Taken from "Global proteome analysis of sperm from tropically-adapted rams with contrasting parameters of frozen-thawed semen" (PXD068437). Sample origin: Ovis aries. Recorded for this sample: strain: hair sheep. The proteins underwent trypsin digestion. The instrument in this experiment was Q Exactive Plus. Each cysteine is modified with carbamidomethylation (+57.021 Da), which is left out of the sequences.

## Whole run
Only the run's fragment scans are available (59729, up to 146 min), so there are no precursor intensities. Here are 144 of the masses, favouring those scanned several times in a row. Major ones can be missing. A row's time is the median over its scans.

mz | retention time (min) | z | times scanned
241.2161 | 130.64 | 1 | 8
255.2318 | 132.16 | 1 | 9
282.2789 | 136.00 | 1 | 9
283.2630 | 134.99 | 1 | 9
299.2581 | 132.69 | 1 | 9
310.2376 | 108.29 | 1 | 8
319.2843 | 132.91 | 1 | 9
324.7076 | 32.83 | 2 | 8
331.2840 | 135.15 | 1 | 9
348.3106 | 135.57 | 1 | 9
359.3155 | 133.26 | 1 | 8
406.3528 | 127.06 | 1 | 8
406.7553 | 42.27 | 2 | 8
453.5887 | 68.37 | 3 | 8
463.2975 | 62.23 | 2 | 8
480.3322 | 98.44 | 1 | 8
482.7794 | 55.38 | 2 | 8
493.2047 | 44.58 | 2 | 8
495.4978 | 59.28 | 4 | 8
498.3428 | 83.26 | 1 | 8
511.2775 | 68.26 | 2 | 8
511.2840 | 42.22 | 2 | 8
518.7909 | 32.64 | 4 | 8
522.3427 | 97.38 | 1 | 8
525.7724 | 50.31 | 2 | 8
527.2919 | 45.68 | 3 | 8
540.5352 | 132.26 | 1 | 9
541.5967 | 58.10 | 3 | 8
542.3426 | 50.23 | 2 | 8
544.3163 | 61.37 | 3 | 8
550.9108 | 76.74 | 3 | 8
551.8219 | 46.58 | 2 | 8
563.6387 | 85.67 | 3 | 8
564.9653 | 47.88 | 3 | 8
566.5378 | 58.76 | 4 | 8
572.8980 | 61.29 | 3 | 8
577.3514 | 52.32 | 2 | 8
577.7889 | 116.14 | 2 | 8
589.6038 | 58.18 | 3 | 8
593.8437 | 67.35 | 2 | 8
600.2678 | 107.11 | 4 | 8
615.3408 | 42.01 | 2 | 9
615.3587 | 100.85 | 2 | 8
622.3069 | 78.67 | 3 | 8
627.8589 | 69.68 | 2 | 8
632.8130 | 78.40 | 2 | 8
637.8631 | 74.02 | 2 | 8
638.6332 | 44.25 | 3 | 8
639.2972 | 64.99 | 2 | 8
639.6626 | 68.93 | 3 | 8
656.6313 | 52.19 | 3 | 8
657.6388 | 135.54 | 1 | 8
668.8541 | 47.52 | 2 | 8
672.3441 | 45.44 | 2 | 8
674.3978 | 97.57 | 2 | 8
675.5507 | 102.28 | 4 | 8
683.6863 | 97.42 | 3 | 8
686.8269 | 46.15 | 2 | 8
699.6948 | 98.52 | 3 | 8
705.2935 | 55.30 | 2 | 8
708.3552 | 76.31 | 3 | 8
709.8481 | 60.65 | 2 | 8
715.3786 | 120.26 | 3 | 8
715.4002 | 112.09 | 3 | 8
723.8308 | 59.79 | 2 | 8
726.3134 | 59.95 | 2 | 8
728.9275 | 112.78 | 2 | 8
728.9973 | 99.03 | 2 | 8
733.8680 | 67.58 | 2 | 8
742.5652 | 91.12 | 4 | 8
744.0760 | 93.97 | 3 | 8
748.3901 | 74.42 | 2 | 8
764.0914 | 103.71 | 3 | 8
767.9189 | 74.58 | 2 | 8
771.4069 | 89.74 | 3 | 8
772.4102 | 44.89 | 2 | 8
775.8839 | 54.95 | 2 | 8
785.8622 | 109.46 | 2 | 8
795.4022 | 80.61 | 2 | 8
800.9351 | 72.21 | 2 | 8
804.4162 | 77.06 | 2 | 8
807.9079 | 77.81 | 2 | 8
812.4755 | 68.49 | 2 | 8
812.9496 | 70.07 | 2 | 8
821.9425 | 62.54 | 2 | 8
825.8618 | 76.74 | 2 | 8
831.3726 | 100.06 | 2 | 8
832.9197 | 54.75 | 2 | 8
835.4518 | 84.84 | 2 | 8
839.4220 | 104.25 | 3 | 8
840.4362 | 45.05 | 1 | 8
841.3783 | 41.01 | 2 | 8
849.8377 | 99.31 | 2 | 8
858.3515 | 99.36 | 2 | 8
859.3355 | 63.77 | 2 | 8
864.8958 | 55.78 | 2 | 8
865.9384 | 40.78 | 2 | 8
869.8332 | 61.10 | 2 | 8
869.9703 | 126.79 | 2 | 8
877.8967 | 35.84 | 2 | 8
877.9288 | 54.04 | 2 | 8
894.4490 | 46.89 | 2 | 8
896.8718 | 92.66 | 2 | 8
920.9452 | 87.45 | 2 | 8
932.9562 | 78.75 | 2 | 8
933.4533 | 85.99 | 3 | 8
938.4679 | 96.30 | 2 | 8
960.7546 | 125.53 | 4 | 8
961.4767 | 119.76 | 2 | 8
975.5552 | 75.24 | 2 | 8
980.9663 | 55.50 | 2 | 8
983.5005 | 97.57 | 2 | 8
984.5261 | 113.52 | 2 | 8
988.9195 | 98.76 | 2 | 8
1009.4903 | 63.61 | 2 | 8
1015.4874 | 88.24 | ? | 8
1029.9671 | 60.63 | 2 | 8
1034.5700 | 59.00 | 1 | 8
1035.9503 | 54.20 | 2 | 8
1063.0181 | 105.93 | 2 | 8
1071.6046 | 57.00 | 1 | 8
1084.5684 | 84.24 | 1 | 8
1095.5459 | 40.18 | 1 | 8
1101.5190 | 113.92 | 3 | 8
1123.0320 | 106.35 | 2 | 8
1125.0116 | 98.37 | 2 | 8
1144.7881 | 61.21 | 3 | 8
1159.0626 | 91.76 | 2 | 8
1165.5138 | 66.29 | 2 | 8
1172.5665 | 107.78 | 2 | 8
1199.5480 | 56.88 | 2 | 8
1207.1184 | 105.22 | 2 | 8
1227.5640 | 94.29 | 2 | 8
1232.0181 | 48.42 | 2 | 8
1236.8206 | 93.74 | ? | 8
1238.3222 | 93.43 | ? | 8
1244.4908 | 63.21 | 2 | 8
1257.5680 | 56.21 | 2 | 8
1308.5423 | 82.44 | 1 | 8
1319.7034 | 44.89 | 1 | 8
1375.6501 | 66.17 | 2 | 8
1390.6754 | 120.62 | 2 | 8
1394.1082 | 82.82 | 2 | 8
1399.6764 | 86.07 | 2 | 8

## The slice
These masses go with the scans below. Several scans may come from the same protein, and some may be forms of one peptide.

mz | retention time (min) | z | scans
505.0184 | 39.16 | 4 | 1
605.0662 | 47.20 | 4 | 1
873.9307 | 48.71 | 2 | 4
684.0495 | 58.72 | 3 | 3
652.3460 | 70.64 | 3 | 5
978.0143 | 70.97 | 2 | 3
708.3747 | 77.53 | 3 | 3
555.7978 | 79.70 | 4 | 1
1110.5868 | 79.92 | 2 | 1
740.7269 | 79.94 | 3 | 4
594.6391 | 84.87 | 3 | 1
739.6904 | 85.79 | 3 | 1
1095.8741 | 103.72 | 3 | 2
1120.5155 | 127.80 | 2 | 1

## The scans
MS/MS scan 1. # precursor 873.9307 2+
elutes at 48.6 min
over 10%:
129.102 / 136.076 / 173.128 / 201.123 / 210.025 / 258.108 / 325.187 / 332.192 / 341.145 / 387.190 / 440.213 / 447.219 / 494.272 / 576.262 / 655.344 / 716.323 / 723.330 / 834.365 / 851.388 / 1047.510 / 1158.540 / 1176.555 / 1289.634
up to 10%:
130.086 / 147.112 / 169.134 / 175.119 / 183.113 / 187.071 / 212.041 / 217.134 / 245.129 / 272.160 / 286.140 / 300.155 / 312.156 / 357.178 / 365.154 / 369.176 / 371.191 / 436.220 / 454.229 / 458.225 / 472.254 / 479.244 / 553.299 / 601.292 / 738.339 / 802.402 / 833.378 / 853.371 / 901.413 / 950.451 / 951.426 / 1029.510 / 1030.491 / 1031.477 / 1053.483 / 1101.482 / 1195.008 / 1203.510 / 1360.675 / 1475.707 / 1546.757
Plausible peptides: {"TVADALEPVQFEDGQK": "99%"}
From: Protein kinase cAMP-dependent type I regulatory subunit alpha (PRKAR1A, A0AC11BG60)
Assignments: y1-H2O (129.102); y1-NH3 (130.086); y1 (147.112); a2 (173.128); b2-H2O (183.113); internal AD (187.071); b2 (201.123); internal ADA (258.108); b3 (272.160); internal VAD (286.140); internal DAL (300.155); internal PVQ (325.187); y3 (332.192); internal VADA (357.178); b4-H2O (369.176); internal ADAL (371.191); b4 (387.190); b5-H2O (440.213); y4 (447.219); internal EPVQ (454.229); b5 (458.225); internal PVQF (472.254); b6-H2O (553.299); y5 (576.262); internal PVQFED (716.323); y6 (723.330); y7-H2O (833.378); y7-NH3 (834.365); y7 (851.388); y8 (950.451); y9-NH3 (1030.491); y9 (1047.510); y10-H2O (1158.540); y10 (1176.555); y11 (1289.634); y12 (1360.675); y13 (1475.707)

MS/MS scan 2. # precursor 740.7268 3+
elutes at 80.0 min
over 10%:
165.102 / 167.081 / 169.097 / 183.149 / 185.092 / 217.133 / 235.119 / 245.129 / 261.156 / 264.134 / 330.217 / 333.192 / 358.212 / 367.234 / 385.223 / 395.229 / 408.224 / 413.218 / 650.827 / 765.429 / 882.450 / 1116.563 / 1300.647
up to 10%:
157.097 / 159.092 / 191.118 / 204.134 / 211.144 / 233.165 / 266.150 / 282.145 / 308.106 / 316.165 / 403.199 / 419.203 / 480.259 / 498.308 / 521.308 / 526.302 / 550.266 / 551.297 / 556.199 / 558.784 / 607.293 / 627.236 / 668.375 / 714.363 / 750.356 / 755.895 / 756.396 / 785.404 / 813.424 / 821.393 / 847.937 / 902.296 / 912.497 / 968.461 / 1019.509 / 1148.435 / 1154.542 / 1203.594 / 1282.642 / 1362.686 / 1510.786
Plausible peptides: {"PAPFIPSPIPSPHPAYAFWK": "99%"}
From: Putative WW-binding domain-containing protein (JEQ12_000823, A0A836AP73)
Assignments: Imm-W (159.092); b2 (169.097); internal PSP-H2O (264.134); b3 (266.150); internal PSP (282.145); y2-NH3 (316.165); y2 (333.192); internal PFI (358.212); a4 (385.223); internal IPSP (395.229); internal PAYA (403.199); b4 (413.218); internal PSPH (419.203); y3 (480.259); a5 (498.308); b5 (526.302); y9-NH3++ (550.266); y4 (551.297); y9++ (558.784); y11++ (650.827); y5 (714.363); y13++ (755.895); y13++ iso1 (756.396); y6 (785.404); y15++ (847.937); y7 (882.450); y8 (1019.509); y9 (1116.563); y10 (1203.594); y11-H2O (1282.642); y11 (1300.647); y13 (1510.786)

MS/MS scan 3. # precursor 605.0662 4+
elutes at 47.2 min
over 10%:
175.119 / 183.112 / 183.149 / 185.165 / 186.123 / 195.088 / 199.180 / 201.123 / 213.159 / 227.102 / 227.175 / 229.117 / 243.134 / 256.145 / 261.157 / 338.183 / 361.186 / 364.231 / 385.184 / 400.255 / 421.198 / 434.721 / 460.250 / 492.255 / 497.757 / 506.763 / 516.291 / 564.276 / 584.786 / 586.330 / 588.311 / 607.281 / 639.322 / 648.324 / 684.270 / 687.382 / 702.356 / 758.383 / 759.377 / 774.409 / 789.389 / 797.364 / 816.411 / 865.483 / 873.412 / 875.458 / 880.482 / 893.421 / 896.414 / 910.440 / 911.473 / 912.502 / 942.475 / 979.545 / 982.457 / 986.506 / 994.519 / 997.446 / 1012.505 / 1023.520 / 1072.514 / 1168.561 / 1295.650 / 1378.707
Plausible peptides: {"LLHGMKDDIVPWHTSVQVADR": "99%"}
From: Abhydrolase domain containing 10, depalmitoylase (ABHD10, A0AC11B3M3)
Assignments: y1 (175.119); a2 (199.180); b2 (227.175); y9+++ (338.183); y3 (361.186); b3 (364.231); internal PWH (421.198); y4 (460.250); y9-H2O++ (497.757); y9++ (506.763); y5 (588.311); y11-H2O++ (639.322); y11++ (648.324); y6 (687.382); y7 (774.409); y8 (875.458); b8-NH3 (893.421); b8 (910.440); y9-H2O (994.519); y9 (1012.505); b9 (1023.520); y11 (1295.650)

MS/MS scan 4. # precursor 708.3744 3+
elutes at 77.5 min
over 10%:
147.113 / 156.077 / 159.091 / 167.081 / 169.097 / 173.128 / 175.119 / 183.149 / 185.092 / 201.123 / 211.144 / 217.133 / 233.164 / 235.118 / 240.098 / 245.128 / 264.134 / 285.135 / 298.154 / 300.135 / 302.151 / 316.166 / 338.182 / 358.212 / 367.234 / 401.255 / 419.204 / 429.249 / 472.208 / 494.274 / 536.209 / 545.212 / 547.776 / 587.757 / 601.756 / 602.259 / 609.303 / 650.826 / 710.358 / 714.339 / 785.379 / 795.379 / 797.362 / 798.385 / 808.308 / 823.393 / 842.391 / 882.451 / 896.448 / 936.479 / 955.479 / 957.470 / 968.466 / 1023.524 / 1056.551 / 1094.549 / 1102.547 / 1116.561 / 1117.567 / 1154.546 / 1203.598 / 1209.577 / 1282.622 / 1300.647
Against scan 2, the neutral mass is about 97.06 Da lighter. Recurring here: that scan's y7, y9, y10, y11 and y11++. Moved by the same mass: that scan's b3 to 169.097 (b2 here), b4 to 316.166 (b3 here), b5 to 429.249 (b4 here).
Plausible peptides: {"APFIPSPIPSPHPAYAFWK": "90%"}
From: Putative WW-binding domain-containing protein (JEQ12_000823, A0A836AP73)
Assignments: y1 (147.113); Imm-W (159.091); b2 (169.097); b3-H2O (298.154); b3 (316.166); internal PFI (358.212); a4 (401.255); internal PSPH (419.204); b4 (429.249); y11++ (650.826); y7 (882.451); y9 (1116.561); y9 iso1 (1117.567); y10 (1203.598); y11 (1300.647)

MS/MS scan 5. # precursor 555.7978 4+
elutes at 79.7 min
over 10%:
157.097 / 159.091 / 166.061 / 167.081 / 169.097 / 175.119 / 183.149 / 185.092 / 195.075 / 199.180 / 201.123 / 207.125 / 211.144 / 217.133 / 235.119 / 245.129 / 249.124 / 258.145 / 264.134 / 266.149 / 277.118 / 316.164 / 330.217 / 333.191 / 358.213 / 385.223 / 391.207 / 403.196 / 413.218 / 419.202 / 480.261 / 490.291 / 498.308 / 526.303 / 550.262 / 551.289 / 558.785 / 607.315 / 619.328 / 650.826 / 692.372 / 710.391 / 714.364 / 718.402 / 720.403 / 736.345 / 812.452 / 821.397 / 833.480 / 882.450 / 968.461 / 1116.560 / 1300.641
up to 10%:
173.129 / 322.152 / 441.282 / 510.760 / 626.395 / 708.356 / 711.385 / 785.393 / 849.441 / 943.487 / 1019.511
Same neutral mass as scan 2, in a different charge state and at about the same time. The peaks in common include that scan's y5, y6, y7, y8, y9, y9++, y11 and y11++.
Plausible peptides: {"PAPFIPSPIPSPHPAYAFWK": "99%"}
From: Putative WW-binding domain-containing protein (JEQ12_000823, A0A836AP73)
Assignments: Imm-W (159.091); b2 (169.097); b3 (266.149); y2-NH3 (316.164); internal SPH (322.152); y2 (333.191); internal PFI (358.213); a4 (385.223); internal PAYA (403.196); b4 (413.218); internal PSPH (419.202); y3 (480.261); a5 (498.308); b5 (526.303); y9-NH3++ (550.262); y4 (551.289); y9++ (558.785); y11++ (650.826); b7-H2O (692.372); b7 (710.391); y5 (714.364); internal PAYAFW (736.345); y6 (785.393); y7 (882.450); y8 (1019.511); y9 (1116.560); y11 (1300.641)

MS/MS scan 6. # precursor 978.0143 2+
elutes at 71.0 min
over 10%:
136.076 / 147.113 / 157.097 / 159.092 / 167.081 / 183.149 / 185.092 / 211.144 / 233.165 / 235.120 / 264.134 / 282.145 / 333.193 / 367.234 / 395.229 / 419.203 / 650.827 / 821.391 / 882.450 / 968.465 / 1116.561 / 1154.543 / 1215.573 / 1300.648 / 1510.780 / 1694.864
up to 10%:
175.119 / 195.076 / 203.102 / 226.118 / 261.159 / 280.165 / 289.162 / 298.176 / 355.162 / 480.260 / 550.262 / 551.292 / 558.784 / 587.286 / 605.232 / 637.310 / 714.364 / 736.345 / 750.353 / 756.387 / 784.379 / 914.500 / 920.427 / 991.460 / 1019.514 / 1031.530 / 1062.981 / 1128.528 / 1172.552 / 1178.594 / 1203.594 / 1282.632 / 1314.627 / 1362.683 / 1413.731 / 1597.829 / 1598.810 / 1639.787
Against scan 4, this peptide measures about 168.09 Da lighter. The peaks in common include that scan's y1, y7, y9, y10, y11 and y11++. Shifted by that mass: scan 4's b4 to 261.159 (b2 here).
Plausible peptides: {"FIPSPIPSPHPAYAFWK": "99%"}
From: Putative WW-binding domain-containing protein (JEQ12_000823, A0A836AP73)
Assignments: Imm-Y (136.076); y1 (147.113); internal PS-CO (157.097); Imm-W (159.092); internal PS-H2O (167.081); internal IP-CO (183.149); internal PS (185.092); internal IP (211.144); a2 (233.165); internal PH (235.120); b2 (261.159); internal PSP-H2O (264.134); internal IPS-H2O (280.165); internal PSP (282.145); internal IPS (298.176); y2 (333.193); internal IPSP (395.229); internal PSPH (419.203); y3 (480.260); internal PAYAF (550.262); y4 (551.292); y9++ (558.784); internal PHPAYA (637.310); y11++ (650.827); y5 (714.364); internal PAYAFW (736.345); y7 (882.450); y8 (1019.514); y9 (1116.561); y10 (1203.594); y11-H2O (1282.632); y11 (1300.648); y12 (1413.731); y13 (1510.780); y14 (1597.829); y15 (1694.864)

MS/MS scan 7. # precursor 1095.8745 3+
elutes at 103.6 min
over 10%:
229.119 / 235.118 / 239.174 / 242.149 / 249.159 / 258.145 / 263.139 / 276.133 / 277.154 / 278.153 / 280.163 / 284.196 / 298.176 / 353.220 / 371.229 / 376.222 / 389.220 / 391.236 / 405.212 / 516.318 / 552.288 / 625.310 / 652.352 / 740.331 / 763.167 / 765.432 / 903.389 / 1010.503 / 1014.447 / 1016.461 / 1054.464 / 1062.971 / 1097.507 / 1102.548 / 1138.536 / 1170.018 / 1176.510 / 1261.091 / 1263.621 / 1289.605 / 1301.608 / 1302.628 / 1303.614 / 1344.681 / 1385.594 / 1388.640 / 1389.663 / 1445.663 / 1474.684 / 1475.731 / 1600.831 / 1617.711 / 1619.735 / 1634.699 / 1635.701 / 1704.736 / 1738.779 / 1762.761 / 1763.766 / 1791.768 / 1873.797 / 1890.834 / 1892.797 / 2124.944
Plausible peptides: {"IVYLQFPSLVPHQQCGQLCLYDWYTR with an M+1 precursor": "98%"}
From: Acylaminoacyl-peptide hydrolase (APEH, A0AC11C741)
Assignments: internal PSL-H2O (280.163); internal PSL (298.176); b3 (376.222); internal LQF (389.220); internal YLQ (405.212); y4 (625.310); y5 (740.331); y6 (903.389); y15++ (1014.447); y16-NH3++ (1054.464); y16++ (1062.971); y8 (1176.510); y20++ (1261.091); y9 (1289.605); y22-H2O++ (1389.663); y11 (1474.684); y12-NH3 (1617.711); y12 (1634.699); y12 iso1 (1635.701); y13 (1762.761); y13 iso1 (1763.766); y14-NH3 (1873.797); y14 (1890.834); y16 (2124.944)

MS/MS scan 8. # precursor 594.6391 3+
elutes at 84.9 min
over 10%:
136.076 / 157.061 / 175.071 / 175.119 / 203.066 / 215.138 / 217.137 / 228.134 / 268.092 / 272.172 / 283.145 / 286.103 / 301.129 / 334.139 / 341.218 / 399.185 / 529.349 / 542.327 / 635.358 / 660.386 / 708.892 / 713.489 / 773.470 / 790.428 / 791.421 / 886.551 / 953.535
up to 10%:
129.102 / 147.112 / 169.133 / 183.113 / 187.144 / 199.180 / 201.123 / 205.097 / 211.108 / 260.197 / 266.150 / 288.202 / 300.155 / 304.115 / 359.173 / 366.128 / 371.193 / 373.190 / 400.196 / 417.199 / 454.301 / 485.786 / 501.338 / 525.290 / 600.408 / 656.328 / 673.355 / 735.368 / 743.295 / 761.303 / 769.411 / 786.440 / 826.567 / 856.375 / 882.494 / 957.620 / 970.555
Plausible peptides: {"SDYFGEIALLMNRPR": "99%"}
From: Protein kinase cAMP-dependent type I regulatory subunit alpha (PRKAR1A, A0AC11BG60)
Assignments: Imm-Y (136.076); a2 (175.071); y1 (175.119); b2 (203.066); y2 (272.172); internal GEI (300.155); internal FGE (334.139); internal LMN (359.173); b3 (366.128); internal GEIA (371.193); y8++ (485.786); y4-NH3 (525.290); y9++ (542.327); y11++ (635.358); y5-NH3 (656.328); y5 (673.355); y12++ (708.892); y6-NH3 (769.411); y6 (786.440); y13++ (790.428); y7-NH3 (882.494); y8-NH3 (953.535); y8 (970.555)

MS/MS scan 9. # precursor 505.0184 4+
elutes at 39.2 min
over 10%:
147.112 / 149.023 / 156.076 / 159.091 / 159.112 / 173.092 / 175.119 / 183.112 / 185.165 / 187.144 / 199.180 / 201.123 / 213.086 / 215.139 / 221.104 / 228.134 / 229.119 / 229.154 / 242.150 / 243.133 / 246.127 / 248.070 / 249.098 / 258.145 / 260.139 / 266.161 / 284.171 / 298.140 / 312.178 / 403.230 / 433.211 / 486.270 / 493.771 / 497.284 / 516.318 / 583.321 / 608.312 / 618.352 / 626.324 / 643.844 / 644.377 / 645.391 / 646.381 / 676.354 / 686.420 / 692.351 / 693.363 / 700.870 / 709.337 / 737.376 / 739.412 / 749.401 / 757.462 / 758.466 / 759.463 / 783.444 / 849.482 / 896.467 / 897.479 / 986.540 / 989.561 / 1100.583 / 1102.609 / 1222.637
Plausible peptides: {"IETWHKPDLGTLENVHK": "99%"}
From: Phosphatidylinositol transfer protein alpha isoform (JEQ12_003215, A0A836AAS2)
Assignments: y1 (147.112); Imm-W (159.091); a2 (215.139); b2 (243.133); y2-H2O (266.161); y2 (284.171); y4 (497.284); y5-H2O (608.312); y5 (626.324); y6 (739.412); y8 (897.479); y11 (1222.637)

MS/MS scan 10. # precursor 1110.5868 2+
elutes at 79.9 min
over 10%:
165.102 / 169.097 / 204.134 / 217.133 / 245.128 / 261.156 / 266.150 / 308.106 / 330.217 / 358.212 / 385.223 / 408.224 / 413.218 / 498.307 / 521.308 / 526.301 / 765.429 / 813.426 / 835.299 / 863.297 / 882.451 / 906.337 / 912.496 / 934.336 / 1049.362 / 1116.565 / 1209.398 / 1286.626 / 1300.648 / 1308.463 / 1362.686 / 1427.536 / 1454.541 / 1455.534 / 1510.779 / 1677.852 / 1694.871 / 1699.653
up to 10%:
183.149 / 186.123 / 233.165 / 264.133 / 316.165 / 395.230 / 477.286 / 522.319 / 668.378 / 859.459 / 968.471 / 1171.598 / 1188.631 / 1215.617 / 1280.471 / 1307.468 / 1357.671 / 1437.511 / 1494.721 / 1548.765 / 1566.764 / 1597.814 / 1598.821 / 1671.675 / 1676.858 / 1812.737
The same neutral mass as scan 2, at another charge and at about the same time. Shared peaks include that scan's b2, b3, b4, b5, y7, y9, y11 and y13.
Plausible peptides: {"PAPFIPSPIPSPHPAYAFWK": "90%"}
From: Putative WW-binding domain-containing protein (JEQ12_000823, A0A836AP73)
Assignments: b2 (169.097); b3 (266.150); y2-NH3 (316.165); internal PFI (358.212); a4 (385.223); internal IPSP (395.230); b4 (413.218); a5 (498.307); b5 (526.301); y7 (882.451); y9 (1116.565); y11 (1300.648); y13 (1510.779); y14 (1597.814); y14 iso1 (1598.821); y15-H2O (1676.858); y15-NH3 (1677.852); y15 (1694.871)

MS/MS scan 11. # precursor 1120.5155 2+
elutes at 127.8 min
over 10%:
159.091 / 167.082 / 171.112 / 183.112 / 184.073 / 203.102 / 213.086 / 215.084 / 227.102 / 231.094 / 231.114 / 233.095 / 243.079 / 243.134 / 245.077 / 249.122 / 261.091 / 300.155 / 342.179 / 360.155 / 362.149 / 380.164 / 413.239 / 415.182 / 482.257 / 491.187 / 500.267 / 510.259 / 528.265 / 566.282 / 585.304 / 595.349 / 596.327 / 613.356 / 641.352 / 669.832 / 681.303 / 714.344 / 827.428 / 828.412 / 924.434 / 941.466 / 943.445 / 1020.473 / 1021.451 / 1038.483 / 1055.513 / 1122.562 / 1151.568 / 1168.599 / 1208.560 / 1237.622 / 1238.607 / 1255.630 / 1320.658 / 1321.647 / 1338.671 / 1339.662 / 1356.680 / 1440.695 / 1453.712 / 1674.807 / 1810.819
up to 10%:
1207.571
Plausible peptides: {"IGLEDIWNNLSTMFTEMEP": "99%"}
From: Putative WW-binding domain-containing protein (JEQ12_000823, A0A836AP73)
Assignments: Imm-W (159.091); b2 (171.112); internal TM-H2O (215.084); y2-H2O (227.102); internal FT-H2O (231.114); internal TM (233.095); internal EM-H2O (243.079); internal LE (243.134); internal ED (245.077); internal FT (249.122); internal EM (261.091); internal GLE (300.155); internal NNL (342.179); internal TMF (380.164); b4 (413.239); internal GLED (415.182); a5 (500.267); b5-H2O (510.259); b5 (528.265); a6 (613.356); b6 (641.352); b7 (827.428); b8 (941.466); b9-NH3 (1038.483); b9 (1055.513); b10-NH3 (1151.568); b10 (1168.599); b11-H2O (1237.622); b11-NH3 (1238.607); b11 (1255.630); b12-H2O (1338.671); b12-NH3 (1339.662); b12 (1356.680)

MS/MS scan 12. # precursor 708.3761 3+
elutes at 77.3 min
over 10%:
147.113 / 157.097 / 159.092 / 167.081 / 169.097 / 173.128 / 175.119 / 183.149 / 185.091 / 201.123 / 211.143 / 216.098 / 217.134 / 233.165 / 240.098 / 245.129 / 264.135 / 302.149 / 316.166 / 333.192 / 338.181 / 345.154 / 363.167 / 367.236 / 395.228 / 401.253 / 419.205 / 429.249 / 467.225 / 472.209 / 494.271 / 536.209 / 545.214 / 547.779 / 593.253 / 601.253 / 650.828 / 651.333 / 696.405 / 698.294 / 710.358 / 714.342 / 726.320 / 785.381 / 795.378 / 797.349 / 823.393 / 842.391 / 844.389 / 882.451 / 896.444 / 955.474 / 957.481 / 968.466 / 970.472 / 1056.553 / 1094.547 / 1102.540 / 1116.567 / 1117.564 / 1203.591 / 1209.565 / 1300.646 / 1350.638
The same precursor as scan 4 and at about the same time. The peaks in common include scan 4's b3, b4, y1, y7, y9, y10, y11 and y11++.
Plausible peptides: {"APFIPSPIPSPHPAYAFWK": "99%"}
From: Putative WW-binding domain-containing protein (JEQ12_000823, A0A836AP73)
Assignments: y1 (147.113); Imm-W (159.092); b2 (169.097); b3 (316.166); y2 (333.192); internal IPSP (395.228); a4 (401.253); internal PSPH (419.205); b4 (429.249); y11++ (650.828); y11++ iso1 (651.333); y7 (882.451); y9 (1116.567); y9 iso1 (1117.564); y10 (1203.591); y11 (1300.646)

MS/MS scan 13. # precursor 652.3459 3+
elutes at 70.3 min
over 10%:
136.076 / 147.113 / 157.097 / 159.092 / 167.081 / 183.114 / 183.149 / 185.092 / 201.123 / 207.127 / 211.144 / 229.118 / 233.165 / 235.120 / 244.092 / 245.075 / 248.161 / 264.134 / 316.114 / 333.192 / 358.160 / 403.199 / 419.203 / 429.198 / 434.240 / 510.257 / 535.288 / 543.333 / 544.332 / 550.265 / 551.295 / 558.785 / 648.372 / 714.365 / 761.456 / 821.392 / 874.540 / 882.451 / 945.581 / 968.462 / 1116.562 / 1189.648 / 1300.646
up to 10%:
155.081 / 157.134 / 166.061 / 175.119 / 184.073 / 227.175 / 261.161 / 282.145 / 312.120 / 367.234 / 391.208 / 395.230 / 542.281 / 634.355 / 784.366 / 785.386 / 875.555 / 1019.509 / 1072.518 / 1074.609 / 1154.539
The same neutral mass as scan 6, at another charge. The peaks in common include scan 6's y2, y4, y5, y7, y8, y9, y9++ and y11.
Plausible peptides: {"FIPSPIPSPHPAYAFWK": "99%"}
From: Putative WW-binding domain-containing protein (JEQ12_000823, A0A836AP73)
Assignments: Imm-Y (136.076); y1 (147.113); Imm-W (159.092); a2 (233.165); b2 (261.161); internal PSP-H2O (264.134); internal PSP (282.145); y2 (333.192); internal IPSP (395.230); internal PAYA (403.199); internal PSPH (419.203); y8++ (510.257); internal PAYAF (550.265); y4 (551.295); y9++ (558.785); y5 (714.365); y7 (882.451); y8 (1019.509); y9 (1116.562); y11 (1300.646)

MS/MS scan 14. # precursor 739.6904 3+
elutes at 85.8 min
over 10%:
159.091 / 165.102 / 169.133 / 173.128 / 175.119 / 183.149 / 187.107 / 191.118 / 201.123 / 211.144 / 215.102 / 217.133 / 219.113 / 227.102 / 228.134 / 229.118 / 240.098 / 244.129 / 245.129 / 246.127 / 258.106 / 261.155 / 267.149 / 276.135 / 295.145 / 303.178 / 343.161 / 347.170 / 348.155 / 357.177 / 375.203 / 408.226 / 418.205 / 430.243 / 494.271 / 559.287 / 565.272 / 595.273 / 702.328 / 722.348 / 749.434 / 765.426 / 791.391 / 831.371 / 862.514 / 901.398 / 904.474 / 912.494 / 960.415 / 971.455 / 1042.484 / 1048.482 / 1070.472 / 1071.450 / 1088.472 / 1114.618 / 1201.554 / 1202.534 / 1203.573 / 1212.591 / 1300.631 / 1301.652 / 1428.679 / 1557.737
Plausible peptides: {"DVQFAVEQVLQEEHFDAGR": "99%"}
From: Acylaminoacyl-peptide hydrolase (APEH, A0AC11C741)
Assignments: y1 (175.119); a2 (187.107); b2 (215.102); y3 (303.178); b3 (343.161); internal QFA (347.170); internal VEQ (357.177); internal VQF (375.203); y4 (418.205); y5 (565.272); y6 (702.328); y7 (831.371); y8 (960.415); y9-H2O (1070.472); y9-NH3 (1071.450); y9 (1088.472); y10 (1201.554); y11 (1300.631); y12 (1428.679); y13 (1557.737)

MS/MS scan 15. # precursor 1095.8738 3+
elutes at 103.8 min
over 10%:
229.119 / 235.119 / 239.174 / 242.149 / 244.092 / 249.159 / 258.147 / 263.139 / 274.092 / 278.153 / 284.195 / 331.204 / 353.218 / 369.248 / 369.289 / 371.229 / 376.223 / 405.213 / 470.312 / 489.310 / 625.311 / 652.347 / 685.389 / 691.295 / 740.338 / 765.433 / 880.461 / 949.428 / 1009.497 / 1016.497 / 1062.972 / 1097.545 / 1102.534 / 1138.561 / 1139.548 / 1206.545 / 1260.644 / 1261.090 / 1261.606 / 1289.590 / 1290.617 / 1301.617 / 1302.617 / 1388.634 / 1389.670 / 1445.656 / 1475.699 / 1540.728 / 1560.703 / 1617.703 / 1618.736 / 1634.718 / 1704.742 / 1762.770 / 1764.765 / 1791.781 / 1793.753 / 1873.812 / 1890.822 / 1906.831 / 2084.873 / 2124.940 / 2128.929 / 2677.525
Plausible peptides: {"IVYLQFPSLVPHQQCGQLCLYDWYTR with an M+1 precursor": "90%"}
From: Acylaminoacyl-peptide hydrolase (APEH, A0AC11C741)
Assignments: b3 (376.223); internal YLQ (405.213); b4 (489.310); y4 (625.311); y5 (740.338); y7 (1016.497); y16++ (1062.972); y20++ (1261.090); y9 (1289.590); y22-H2O++ (1389.670); y12-NH3 (1617.703); y12 (1634.718); y13 (1762.770); y14-NH3 (1873.812); y14 (1890.822); y16 (2124.940)

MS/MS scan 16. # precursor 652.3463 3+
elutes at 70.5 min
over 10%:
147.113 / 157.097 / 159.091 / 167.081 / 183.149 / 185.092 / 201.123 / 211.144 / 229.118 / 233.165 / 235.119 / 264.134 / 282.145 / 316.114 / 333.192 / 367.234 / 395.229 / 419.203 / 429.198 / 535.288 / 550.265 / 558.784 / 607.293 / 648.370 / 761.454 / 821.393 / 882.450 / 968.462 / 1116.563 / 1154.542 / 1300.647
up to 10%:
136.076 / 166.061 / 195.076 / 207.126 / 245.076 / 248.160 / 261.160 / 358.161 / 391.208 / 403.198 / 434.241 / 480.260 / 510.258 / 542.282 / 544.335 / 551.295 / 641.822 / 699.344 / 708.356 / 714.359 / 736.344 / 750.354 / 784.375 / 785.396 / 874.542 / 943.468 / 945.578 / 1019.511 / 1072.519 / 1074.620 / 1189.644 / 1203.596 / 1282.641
Same precursor as scan 13 and at about the same time. The peaks in common include that scan's y4, y5, y7, y8, y8++, y9, y9++ and y11.
Plausible peptides: {"FIPSPIPSPHPAYAFWK": "99%"}
From: Putative WW-binding domain-containing protein (JEQ12_000823, A0A836AP73)
Assignments: Imm-Y (136.076); y1 (147.113); internal PS-CO (157.097); Imm-W (159.091); internal PS-H2O (167.081); internal IP-CO (183.149); internal PS (185.092); internal IP (211.144); a2 (233.165); internal PH (235.119); b2 (261.160); internal PSP-H2O (264.134); internal PSP (282.145); y2 (333.192); internal IPSP (395.229); internal PAYA (403.198); internal PSPH (419.203); y3 (480.260); y8++ (510.258); y9-NH3++ (550.265); y4 (551.295); y9++ (558.784); y11-H2O++ (641.822); y5 (714.359); internal PAYAFW (736.344); y6 (785.396); y7 (882.450); y8 (1019.511); y9 (1116.563); y10 (1203.596); y11-H2O (1282.641); y11 (1300.647)

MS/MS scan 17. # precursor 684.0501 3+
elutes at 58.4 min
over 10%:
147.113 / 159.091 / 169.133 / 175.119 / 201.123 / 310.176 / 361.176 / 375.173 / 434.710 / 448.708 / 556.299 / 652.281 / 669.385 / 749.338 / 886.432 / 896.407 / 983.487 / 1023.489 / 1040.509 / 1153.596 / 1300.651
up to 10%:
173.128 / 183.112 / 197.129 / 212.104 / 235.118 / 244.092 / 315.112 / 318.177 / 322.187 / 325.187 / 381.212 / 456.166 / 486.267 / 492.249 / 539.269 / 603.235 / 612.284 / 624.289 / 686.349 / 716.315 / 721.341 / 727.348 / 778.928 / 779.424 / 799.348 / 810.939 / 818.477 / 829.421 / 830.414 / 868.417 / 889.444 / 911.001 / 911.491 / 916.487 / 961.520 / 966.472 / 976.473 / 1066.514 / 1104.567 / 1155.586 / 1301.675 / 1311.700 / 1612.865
Plausible peptides: {"KTSISFLSRPDLPNLAYK": "90%"}
From: Abhydrolase domain containing 10, depalmitoylase (ABHD10, A0AC11B3M3)
Assignments: y1 (147.113); y2 (310.176); y3 (381.212); b14++ (778.928); b14++ iso1 (779.424); y14++ (810.939); y7 (818.477); y16++ (911.001); y17++ (961.520)

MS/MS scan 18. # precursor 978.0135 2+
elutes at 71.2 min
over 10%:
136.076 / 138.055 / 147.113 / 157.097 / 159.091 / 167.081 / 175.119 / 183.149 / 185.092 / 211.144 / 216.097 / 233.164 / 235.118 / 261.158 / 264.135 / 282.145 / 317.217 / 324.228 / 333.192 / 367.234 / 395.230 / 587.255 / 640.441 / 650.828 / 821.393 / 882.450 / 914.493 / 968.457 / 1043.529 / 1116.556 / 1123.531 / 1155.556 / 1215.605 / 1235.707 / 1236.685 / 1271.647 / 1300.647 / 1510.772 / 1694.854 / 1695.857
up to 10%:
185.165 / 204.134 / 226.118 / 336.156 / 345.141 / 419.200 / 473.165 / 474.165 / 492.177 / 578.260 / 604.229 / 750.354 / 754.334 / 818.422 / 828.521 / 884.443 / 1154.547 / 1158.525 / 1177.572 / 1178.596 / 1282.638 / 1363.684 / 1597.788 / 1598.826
The same precursor as scan 6 and at about the same time. Recurring here: scan 6's y1, y2, y7, y9, y11, y11++, y13 and y15.
Plausible peptides: {"FIPSPIPSPHPAYAFWK": "99%"}
From: Putative WW-binding domain-containing protein (JEQ12_000823, A0A836AP73)
Assignments: Imm-Y (136.076); y1 (147.113); Imm-W (159.091); a2 (233.164); b2 (261.158); internal PSP-H2O (264.135); internal PSP (282.145); y2 (333.192); internal IPSP (395.230); internal PSPH (419.200); y11++ (650.828); y7 (882.450); y9 (1116.556); y11-H2O (1282.638); y11 (1300.647); y13 (1510.772); y14 (1597.788); y15 (1694.854); y15 iso1 (1695.857)

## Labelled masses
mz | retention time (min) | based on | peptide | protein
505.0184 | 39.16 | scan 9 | IETWHKPDLGTLENVHK | Phosphatidylinositol transfer protein alpha isoform (A0A836AAS2)
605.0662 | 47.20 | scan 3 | LLHGMKDDIVPWHTSVQVADR | ABHD10
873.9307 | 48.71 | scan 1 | TVADALEPVQFEDGQK | PRKAR1A
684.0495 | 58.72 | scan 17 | KTSISFLSRPDLPNLAYK | ABHD10
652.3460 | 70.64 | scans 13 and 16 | FIPSPIPSPHPAYAFWK | Putative WW-binding domain-containing protein (A0A836AP73)
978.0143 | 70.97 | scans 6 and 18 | FIPSPIPSPHPAYAFWK | Putative WW-binding domain-containing protein (A0A836AP73)
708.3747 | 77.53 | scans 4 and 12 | APFIPSPIPSPHPAYAFWK | Putative WW-binding domain-containing protein (A0A836AP73)
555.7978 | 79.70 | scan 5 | PAPFIPSPIPSPHPAYAFWK | Putative WW-binding domain-containing protein (A0A836AP73)
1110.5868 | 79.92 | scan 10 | PAPFIPSPIPSPHPAYAFWK | Putative WW-binding domain-containing protein (A0A836AP73)
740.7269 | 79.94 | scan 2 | PAPFIPSPIPSPHPAYAFWK | Putative WW-binding domain-containing protein (A0A836AP73)
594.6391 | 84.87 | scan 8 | SDYFGEIALLMNRPR | PRKAR1A
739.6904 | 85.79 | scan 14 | DVQFAVEQVLQEEHFDAGR | APEH
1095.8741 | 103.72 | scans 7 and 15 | IVYLQFPSLVPHQQCGQLCLYDWYTR with an M+1 precursor | APEH
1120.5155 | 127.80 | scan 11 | IGLEDIWNNLSTMFTEMEP | Putative WW-binding domain-containing protein (A0A836AP73)

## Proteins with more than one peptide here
- Scans 1 and 8: 2 peptides of Protein kinase cAMP-dependent type I regulatory subunit alpha (PRKAR1A, A0AC11BG60). These scans cover residues 265-280 and 320-334 of its 443 residues.
- Scans 2, 4, 5, 6, 10, 11, 12, 13, 16 and 18: 4 peptides of Putative WW-binding domain-containing protein (JEQ12_000823, A0A836AP73). These scans cover residues 303-322 and 326-344 of its 585 residues.
- Scans 3 and 17: 2 peptides of Abhydrolase domain containing 10, depalmitoylase (ABHD10, A0AC11B3M3). These scans cover residues 76-93 and 267-287 of its 330 residues.
- Scans 7, 14 and 15: 2 peptides of Acylaminoacyl-peptide hydrolase (APEH, A0AC11C741). These scans cover residues 335-360 and 583-601 of its 753 residues.